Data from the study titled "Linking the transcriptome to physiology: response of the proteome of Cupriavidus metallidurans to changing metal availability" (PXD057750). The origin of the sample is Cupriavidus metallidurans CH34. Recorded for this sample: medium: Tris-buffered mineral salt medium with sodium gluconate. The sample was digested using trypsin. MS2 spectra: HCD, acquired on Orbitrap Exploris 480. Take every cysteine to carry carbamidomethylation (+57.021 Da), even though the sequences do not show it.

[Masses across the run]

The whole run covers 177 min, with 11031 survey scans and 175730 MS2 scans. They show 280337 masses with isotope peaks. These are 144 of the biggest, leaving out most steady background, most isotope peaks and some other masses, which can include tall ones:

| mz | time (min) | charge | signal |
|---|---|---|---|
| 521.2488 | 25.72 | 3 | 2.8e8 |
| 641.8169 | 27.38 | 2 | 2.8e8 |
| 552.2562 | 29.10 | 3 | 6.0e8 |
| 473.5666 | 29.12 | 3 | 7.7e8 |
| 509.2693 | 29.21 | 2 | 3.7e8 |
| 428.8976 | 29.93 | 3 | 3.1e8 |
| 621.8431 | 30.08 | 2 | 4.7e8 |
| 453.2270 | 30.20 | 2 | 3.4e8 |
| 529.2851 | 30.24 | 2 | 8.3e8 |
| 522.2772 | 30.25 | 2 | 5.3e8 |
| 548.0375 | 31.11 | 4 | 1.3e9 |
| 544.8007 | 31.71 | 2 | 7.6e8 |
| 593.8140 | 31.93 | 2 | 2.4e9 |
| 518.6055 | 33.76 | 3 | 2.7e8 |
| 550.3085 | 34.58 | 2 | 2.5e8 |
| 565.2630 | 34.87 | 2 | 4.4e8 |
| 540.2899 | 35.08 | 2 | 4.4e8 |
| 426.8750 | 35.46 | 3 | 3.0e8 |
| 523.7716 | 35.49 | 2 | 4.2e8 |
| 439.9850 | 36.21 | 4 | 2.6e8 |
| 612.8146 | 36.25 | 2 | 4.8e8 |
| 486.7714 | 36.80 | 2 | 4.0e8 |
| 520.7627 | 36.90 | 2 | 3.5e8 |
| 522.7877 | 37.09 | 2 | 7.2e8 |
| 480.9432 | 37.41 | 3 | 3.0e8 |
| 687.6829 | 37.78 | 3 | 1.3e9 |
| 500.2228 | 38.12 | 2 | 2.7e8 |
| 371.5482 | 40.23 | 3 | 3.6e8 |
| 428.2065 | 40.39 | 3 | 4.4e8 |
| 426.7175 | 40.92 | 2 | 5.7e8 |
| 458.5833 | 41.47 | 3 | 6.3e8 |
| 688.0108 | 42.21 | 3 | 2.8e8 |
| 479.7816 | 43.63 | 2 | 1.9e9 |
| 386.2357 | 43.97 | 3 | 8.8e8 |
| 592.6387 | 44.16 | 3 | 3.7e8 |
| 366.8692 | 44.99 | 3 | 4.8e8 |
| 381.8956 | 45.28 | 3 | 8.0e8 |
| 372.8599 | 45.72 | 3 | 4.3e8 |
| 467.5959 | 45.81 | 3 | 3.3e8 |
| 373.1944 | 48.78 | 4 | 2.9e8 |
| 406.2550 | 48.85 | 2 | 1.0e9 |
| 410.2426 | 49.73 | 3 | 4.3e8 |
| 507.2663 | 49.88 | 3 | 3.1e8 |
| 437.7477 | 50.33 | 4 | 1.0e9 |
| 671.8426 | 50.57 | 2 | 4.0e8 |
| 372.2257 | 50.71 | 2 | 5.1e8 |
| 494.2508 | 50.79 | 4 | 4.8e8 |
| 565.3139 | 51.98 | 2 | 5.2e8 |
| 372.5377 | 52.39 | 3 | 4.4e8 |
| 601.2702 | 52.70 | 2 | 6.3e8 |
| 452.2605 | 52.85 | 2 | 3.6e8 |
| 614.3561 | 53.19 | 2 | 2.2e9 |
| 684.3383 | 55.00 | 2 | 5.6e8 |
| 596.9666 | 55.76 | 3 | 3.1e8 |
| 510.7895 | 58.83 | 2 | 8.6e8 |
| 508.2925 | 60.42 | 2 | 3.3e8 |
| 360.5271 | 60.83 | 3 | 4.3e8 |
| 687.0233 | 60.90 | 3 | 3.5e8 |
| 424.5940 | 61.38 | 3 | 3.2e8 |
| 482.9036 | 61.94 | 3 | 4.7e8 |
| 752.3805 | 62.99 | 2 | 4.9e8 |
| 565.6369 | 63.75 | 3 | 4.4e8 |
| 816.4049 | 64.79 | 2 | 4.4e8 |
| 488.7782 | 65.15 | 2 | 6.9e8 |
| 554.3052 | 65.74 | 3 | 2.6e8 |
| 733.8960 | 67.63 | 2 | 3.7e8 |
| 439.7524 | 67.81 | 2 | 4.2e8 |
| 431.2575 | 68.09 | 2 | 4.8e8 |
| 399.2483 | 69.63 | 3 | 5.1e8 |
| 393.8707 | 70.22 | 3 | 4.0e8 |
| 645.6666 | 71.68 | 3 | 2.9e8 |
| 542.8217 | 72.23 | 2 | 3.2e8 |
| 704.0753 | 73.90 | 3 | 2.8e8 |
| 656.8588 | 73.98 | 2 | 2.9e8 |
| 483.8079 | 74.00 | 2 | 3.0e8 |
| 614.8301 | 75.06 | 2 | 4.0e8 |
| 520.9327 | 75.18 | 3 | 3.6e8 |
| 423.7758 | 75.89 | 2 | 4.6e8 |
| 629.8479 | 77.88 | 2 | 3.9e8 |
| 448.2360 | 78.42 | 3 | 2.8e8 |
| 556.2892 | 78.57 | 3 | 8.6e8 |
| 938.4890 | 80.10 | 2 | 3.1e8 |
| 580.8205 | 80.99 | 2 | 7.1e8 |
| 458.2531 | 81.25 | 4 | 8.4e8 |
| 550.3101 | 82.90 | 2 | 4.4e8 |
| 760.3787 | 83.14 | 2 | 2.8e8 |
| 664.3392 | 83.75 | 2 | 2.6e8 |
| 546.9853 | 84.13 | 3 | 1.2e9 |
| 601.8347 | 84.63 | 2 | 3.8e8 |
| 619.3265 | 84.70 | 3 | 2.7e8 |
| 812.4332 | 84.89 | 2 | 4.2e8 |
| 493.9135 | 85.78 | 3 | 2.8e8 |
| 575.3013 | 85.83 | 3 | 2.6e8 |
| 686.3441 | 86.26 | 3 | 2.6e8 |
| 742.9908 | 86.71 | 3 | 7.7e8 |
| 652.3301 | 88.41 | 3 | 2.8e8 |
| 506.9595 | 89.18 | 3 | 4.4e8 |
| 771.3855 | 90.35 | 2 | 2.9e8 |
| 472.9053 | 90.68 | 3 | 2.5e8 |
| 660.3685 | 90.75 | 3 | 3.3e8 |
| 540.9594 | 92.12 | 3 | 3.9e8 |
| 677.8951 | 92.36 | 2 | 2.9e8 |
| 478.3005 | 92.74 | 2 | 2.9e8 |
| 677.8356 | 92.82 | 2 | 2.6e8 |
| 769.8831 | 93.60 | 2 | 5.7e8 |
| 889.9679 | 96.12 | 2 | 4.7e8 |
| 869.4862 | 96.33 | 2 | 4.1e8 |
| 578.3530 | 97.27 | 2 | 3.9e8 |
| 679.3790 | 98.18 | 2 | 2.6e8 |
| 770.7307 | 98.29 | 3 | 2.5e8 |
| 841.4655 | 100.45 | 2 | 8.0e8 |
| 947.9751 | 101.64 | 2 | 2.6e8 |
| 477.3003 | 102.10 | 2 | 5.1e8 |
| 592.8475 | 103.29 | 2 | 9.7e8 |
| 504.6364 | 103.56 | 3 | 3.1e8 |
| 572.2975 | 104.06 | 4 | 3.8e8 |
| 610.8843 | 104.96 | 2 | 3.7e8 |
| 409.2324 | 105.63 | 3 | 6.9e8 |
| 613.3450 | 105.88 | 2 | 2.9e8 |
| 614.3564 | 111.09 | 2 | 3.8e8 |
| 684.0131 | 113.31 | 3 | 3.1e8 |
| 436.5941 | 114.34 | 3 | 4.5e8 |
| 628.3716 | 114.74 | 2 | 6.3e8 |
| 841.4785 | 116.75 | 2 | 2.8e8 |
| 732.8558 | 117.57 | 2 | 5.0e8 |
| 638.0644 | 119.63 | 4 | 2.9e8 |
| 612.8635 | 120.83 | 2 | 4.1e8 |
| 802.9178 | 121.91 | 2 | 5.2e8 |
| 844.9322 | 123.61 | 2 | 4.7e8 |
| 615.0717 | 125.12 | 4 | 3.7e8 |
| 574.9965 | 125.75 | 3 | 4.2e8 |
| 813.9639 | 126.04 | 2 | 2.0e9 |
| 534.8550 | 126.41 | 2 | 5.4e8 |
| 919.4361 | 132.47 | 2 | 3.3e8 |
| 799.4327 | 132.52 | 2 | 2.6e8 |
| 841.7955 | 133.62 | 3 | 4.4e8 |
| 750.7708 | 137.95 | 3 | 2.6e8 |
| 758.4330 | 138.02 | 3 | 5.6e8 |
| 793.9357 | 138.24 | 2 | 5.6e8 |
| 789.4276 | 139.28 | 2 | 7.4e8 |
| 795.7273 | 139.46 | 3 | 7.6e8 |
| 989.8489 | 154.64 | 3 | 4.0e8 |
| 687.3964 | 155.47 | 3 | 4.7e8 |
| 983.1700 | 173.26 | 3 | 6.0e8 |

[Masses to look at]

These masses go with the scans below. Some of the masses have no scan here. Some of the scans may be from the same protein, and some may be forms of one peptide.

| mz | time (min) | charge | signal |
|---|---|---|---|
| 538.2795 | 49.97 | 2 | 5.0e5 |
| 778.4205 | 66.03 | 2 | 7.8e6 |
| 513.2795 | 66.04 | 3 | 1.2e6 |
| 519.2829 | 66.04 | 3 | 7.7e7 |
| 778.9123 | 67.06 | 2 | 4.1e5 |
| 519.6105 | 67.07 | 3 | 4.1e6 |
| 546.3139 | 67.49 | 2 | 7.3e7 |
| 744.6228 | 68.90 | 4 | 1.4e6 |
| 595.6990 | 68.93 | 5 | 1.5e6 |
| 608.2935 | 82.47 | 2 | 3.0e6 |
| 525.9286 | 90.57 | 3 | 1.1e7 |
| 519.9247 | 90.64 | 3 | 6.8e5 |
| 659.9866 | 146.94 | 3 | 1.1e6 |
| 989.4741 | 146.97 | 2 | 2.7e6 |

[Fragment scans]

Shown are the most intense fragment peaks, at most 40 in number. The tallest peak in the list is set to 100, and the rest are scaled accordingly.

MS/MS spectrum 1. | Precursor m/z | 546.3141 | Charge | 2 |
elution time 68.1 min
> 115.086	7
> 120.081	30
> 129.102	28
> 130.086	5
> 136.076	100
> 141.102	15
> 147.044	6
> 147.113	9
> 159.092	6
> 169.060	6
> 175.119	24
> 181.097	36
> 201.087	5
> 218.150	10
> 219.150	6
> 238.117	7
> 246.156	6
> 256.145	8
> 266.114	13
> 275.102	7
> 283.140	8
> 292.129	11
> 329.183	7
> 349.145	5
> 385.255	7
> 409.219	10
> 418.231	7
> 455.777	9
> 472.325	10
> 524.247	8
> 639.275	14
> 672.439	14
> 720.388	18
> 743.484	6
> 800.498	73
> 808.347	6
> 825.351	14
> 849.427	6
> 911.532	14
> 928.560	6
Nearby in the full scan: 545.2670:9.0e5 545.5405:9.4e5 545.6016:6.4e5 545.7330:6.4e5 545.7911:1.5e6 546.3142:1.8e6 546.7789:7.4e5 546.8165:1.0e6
Assignments:
175.119 → y1
246.156 → y2
472.325 → y4
672.439 → y6
743.484 → y7
800.498 → y8
928.560 → y9
292.129 → b2
911.532 → y9-NH3
455.777 → y9-H2O²⁺
275.102 → b2-NH3
329.183 → int GASI
136.076 → Y immonium
Ranked matches:
1. YQGASILLAR (99%)

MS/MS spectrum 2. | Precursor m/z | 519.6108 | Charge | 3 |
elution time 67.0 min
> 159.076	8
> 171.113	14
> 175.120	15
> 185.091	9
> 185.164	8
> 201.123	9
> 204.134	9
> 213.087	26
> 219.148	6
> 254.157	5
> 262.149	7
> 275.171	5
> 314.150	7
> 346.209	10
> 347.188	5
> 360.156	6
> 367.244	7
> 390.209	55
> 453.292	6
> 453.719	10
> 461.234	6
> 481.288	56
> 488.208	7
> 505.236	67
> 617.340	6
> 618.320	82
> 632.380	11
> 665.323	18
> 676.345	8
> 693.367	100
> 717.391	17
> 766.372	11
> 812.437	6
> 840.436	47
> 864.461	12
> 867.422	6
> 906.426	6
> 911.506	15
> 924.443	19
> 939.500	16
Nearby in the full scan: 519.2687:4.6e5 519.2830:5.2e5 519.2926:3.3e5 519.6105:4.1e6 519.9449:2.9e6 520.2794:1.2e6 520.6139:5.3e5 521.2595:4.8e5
Assignments:
175.120 → y1
262.149 → y2
390.209 → y3
505.236 → y4
618.320 → y5
717.391 → y6
864.461 → y7
254.157 → b2
367.244 → b3
481.288 → b4
693.367 → b6
347.188 → b6²⁺
840.436 → b7
939.500 → b8
488.208 → y4-NH3
676.345 → b6-NH3
453.292 → a4
812.437 → a7
911.506 → a8
185.091 → int PD-CO
213.087 → int PD
360.156 → int PDF
Ranked matches:
1. RPLNPDFVLN[Deamidated]QSR (98%)

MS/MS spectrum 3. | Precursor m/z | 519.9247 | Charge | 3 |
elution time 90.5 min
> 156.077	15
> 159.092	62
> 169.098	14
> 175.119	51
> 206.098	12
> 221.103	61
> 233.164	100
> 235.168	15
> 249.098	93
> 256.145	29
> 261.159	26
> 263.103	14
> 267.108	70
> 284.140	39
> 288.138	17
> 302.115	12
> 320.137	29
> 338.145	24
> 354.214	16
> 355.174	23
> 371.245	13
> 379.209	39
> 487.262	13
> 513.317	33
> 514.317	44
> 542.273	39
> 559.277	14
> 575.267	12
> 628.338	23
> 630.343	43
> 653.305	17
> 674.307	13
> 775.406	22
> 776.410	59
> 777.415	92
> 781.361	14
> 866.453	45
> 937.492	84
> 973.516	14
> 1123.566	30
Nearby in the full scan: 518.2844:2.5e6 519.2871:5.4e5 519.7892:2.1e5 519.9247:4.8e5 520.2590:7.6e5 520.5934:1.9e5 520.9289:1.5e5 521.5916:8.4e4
Assignments:
175.119 → y1
379.209 → y3
542.273 → y4
866.453 → y7
937.492 → y8
1123.566 → y9
267.108 → b2
338.145 → b3
653.305 → y5-NH3
249.098 → b2-H2O
320.137 → b3-H2O
674.307 → b6-H2O
169.098 → int AP
256.145 → int PW-CO
284.140 → int PW
355.174 → int APW
159.092 → W immonium
Ranked matches:
1. EHAPWALT[Dehydrated]QYGFR (85%)

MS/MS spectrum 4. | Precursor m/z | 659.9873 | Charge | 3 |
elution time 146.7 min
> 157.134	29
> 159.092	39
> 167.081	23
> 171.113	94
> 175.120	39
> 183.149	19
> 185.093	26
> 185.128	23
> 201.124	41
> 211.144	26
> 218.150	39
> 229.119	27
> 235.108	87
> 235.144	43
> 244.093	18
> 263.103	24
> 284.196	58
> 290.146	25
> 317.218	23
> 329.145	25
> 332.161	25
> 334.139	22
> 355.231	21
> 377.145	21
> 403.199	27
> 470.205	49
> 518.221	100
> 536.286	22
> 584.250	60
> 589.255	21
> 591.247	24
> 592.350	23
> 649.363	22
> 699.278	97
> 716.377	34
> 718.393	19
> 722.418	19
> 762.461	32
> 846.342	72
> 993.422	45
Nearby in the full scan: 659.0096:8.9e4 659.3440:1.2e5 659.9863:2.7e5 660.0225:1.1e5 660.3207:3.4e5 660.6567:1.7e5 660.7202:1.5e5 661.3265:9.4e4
Assignments:
470.205 → y3
584.250 → y4
699.278 → y5
846.342 → y6
993.422 → y7
171.113 → b2
284.196 → b3
355.231 → b4
332.161 → int PSF
334.139 → int FAD
377.145 → int FN[Deamidated]N
403.199 → int APSF
518.221 → int PSFAD
Ranked matches:
1. AVIAPSFADIFFN[Deamidated]NCYK (95%)
2. AVIAPSFADIFFNN[Deamidated]CYK (5%)

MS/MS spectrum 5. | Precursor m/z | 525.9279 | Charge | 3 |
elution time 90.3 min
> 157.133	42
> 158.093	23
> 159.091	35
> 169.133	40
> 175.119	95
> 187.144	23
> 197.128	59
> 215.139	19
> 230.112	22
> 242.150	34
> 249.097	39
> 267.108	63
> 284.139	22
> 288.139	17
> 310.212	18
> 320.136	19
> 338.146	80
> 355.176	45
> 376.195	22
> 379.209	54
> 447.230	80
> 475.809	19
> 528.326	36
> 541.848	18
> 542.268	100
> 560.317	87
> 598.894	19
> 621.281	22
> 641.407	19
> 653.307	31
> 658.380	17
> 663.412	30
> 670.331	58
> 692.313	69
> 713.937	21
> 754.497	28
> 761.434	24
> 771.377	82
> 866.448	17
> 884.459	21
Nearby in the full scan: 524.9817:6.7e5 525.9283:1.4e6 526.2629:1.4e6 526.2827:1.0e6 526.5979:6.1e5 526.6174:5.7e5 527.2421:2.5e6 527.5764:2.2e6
Relative to scan 3, the neutral mass is about 18.01 Da heavier. Shared peaks include scan 3's b2, b3, y1, y3 and y4. Shifted by that mass: scan 3's y7 to 884.459.
Assignments:
175.119 → y1
379.209 → y3
542.268 → y4
670.331 → y5
771.377 → y6
884.459 → y7
267.108 → b2
338.146 → b3
621.281 → b5
692.313 → b6
158.093 → y1-NH3
653.307 → y5-NH3
866.448 → y7-H2O
249.097 → b2-H2O
320.136 → b3-H2O
187.144 → int LT-CO
197.128 → int LT-H2O
215.139 → int LT
230.112 → int TQ
284.139 → int PW
355.176 → int APW
159.091 → W immonium
Ranked matches:
1. EHAPWALTQYGFR (99%)

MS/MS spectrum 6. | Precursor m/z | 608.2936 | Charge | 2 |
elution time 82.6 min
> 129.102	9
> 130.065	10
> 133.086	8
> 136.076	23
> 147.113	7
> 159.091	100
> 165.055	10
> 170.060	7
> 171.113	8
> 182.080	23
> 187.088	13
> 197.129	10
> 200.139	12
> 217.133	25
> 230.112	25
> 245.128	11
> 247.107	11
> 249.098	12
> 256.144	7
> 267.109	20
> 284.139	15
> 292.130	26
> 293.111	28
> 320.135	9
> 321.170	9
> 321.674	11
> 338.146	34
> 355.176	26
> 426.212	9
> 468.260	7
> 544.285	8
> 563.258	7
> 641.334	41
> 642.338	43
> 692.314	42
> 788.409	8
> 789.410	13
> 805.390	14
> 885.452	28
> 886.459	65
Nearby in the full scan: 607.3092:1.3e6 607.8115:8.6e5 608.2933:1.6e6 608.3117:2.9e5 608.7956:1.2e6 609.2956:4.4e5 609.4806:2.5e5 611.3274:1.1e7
Against scan 5, the neutral mass is about 360.19 Da lighter. The peaks in common include scan 5's b2, b3 and b6. Moved by the same mass: that scan's y4 to 182.080 (y1 here).
Assignments:
182.080 → y1
267.109 → b2
338.146 → b3
692.314 → b6
805.390 → b7
292.130 → y2-H2O
293.111 → y2-NH3
249.098 → b2-H2O
320.135 → b3-H2O
355.176 → int APW
426.212 → int APWA
468.260 → int PWAL
136.076 → Y immonium
159.091 → W immonium
Ranked matches:
1. EHAPWALTQY (99%)

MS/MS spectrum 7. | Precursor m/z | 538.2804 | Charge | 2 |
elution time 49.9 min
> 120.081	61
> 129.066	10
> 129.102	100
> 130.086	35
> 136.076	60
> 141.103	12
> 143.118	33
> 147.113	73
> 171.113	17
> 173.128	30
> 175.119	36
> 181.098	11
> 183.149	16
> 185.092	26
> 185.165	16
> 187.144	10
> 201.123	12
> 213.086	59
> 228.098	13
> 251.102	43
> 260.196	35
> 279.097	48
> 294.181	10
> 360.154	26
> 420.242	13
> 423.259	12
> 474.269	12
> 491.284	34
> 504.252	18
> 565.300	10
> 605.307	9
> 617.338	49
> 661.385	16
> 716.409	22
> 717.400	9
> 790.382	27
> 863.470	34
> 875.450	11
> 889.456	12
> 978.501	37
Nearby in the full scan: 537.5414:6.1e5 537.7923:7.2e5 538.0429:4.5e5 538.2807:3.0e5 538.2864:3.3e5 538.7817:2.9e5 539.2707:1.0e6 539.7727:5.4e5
Assignments:
175.119 → y1
504.252 → y4
617.338 → y5
716.409 → y6
863.470 → y7
978.501 → y8
213.086 → b2
360.154 → b3
185.092 → a2
474.269 → int FVLN
120.081 → F immonium
Ranked matches:
1. PDFVLNQSR (99%)

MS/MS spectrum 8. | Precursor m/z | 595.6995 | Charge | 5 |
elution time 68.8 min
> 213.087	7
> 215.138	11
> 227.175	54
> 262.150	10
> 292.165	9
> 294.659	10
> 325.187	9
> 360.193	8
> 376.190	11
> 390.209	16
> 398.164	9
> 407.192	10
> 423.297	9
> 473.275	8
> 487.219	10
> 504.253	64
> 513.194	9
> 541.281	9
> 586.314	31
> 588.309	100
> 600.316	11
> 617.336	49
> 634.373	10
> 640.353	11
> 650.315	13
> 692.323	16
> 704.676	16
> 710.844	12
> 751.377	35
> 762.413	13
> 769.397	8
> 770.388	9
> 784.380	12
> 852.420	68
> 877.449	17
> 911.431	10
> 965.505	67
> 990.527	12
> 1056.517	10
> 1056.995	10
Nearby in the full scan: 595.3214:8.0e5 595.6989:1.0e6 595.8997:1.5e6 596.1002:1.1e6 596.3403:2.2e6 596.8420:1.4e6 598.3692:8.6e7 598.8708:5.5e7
Assignments:
262.150 → y2
390.209 → y3
504.253 → y4
617.336 → y5
292.165 → b2
407.192 → b3
692.323 → b6
704.676 → b19³⁺
487.219 → y4-NH3
600.316 → y5-NH3
770.388 → y13-NH3²⁺
398.164 → int PGQD
Ranked matches:
1. YKDVGEPGQDNSKRPLN[Deamidated]PDFVLNQSR (35%)
2. YKDVGEPGQDN[Deamidated]SKRPLNPDFVLNQSR (35%)
3. YKDVGEPGQ[Deamidated]DNSKRPLNPDFVLNQSR (5%)

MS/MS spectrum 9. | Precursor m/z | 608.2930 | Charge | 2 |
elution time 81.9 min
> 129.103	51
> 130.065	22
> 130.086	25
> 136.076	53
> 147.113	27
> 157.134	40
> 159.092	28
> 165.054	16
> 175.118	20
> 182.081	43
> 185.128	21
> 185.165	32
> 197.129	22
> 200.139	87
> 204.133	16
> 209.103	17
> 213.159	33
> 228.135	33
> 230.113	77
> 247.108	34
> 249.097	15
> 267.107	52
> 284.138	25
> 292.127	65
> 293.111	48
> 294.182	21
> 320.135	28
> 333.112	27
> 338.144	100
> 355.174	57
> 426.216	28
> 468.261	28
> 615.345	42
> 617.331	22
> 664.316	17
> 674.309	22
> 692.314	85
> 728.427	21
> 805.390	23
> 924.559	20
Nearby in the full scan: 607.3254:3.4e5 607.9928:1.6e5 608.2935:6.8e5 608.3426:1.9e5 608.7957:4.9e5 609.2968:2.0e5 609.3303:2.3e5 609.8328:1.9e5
Same precursor as scan 6. Shared peaks include that scan's b2, b3, b6, b7 and y1.
Assignments:
182.081 → y1
267.107 → b2
338.144 → b3
692.314 → b6
805.390 → b7
292.127 → y2-H2O
293.111 → y2-NH3
249.097 → b2-H2O
320.135 → b3-H2O
674.309 → b6-H2O
664.316 → a6
355.174 → int APW
468.261 → int PWAL
136.076 → Y immonium
159.092 → W immonium
Ranked matches:
1. EHAPWALTQY (99%)

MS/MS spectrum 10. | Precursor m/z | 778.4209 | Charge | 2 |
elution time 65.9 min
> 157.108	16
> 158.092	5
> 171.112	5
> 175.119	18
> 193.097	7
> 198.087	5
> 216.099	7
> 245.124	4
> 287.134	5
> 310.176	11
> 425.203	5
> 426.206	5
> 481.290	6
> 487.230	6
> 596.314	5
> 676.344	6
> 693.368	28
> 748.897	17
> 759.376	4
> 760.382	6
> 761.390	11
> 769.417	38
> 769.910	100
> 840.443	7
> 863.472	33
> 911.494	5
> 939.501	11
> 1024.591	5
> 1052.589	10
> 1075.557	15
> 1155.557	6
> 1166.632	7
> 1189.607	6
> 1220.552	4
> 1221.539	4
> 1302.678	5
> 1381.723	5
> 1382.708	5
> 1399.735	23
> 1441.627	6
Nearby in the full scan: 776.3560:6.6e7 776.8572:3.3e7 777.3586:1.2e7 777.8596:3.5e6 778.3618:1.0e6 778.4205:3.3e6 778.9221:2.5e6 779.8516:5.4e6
Against scan 2, the neutral mass is about 0.98 Da lighter. The peaks in common include scan 2's b4, b6, b7, b8 and y1. Moved by the same mass: that scan's y7 to 863.472.
Assignments:
175.119 → y1
863.472 → y7
1075.557 → y9
1189.607 → y10
1302.678 → y11
1399.735 → y12
481.290 → b4
693.368 → b6
840.443 → b7
939.501 → b8
1052.589 → b9
1166.632 → b10
1381.723 → b12
157.108 → y1-H2O
158.092 → y1-NH3
245.124 → y2-NH3
487.230 → y4-NH3
1382.708 → y12-NH3
676.344 → b6-NH3
1024.591 → a9
769.417 → prec-H2O²⁺
769.910 → prec-NH3²⁺
198.087 → int QS-H2O
216.099 → int QS
Ranked matches:
1. RPLNPDFVLNQSR (99%)

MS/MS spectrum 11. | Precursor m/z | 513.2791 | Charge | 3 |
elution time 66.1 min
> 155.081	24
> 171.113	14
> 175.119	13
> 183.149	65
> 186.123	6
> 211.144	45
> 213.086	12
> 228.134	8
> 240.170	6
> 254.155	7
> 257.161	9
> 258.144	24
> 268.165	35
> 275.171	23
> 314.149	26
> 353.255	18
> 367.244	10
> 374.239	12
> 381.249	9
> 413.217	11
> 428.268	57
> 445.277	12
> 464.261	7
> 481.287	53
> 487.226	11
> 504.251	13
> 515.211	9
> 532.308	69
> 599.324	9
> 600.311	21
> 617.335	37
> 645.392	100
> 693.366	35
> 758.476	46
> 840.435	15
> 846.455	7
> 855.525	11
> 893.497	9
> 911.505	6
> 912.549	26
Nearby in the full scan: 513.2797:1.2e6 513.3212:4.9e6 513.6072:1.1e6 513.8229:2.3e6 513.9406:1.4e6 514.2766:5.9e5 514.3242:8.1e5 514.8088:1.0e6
Assignments: -
Ranked matches: not identified

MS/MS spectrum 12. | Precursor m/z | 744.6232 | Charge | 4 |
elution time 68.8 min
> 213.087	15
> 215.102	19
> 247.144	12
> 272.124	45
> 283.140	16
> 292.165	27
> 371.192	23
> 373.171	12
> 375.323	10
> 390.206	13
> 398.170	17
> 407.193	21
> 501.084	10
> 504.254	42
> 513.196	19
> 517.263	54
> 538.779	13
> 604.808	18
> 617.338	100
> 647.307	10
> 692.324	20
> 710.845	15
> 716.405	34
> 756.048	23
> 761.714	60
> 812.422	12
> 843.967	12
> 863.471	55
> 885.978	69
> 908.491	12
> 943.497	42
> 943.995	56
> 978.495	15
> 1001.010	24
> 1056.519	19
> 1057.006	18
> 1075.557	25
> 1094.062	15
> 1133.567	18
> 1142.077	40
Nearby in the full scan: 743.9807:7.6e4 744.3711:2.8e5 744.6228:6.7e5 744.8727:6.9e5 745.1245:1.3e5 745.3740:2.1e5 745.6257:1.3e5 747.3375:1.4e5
Assignments:
390.206 → y3
504.254 → y4
617.338 → y5
716.405 → y6
863.471 → y7
978.495 → y8
1075.557 → y9
885.978 → y15²⁺
943.497 → y16²⁺
1001.010 → y17²⁺
1142.077 → y20²⁺
761.714 → y20³⁺
292.165 → b2
407.193 → b3
692.324 → b6
1056.519 → b19²⁺
1133.567 → y20-NH3²⁺
213.087 → int PD
215.102 → int DV
247.144 → int FV
272.124 → int DVG
283.140 → int PGQ
513.196 → int PGQDN[Deamidated]
943.995 → y16²⁺ isotope
Ranked matches:
1. YKDVGEPGQDN[Deamidated]SKRPLNPDFVLNQSR selected as M+1 (80%)
2. YKDVGEPGQDNSKRPLN[Deamidated]PDFVLNQSR selected as M+1 (10%)

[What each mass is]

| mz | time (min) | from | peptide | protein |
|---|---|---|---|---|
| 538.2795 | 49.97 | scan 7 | PDFVLNQSR | leuD |
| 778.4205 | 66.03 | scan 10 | RPLNPDFVLNQSR | leuD |
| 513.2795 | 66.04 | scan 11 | unassigned | - |
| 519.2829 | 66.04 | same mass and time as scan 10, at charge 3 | RPLNPDFVLNQSR | leuD |
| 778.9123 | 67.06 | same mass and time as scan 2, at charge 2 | RPLNPDFVLN[Deamidated]QSR | leuD |
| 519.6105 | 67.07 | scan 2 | RPLNPDFVLN[Deamidated]QSR | leuD |
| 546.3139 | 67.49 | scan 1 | YQGASILLAR | leuD |
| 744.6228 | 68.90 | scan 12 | YKDVGEPGQDN[Deamidated]SKRPLNPDFVLNQSR selected as M+1 (uncertain) | leuD |
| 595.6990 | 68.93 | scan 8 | YKDVGEPGQDNSKRPLN[Deamidated]PDFVLNQSR (only a guess) | leuD, if the peptide is right |
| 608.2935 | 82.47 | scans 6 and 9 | EHAPWALTQY | leuD |
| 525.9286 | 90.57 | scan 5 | EHAPWALTQYGFR | leuD |
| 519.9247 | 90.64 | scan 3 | EHAPWALT[Dehydrated]QYGFR | leuD |
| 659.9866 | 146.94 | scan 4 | AVIAPSFADIFFN[Deamidated]NCYK (site uncertain) | leuD |
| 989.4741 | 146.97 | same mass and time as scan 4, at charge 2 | AVIAPSFADIFFN[Deamidated]NCYK (site uncertain) | leuD |

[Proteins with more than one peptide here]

- Scans 1, 2, 3, 4, 5, 6, 7, 9, 10 and 12: 7 peptides of 3-isopropylmalate dehydratase small subunit (leuD, Q1LKH6). These scans cover residues 48-83 and 93-122 of its 216 residues. Scan 8 may belong here too.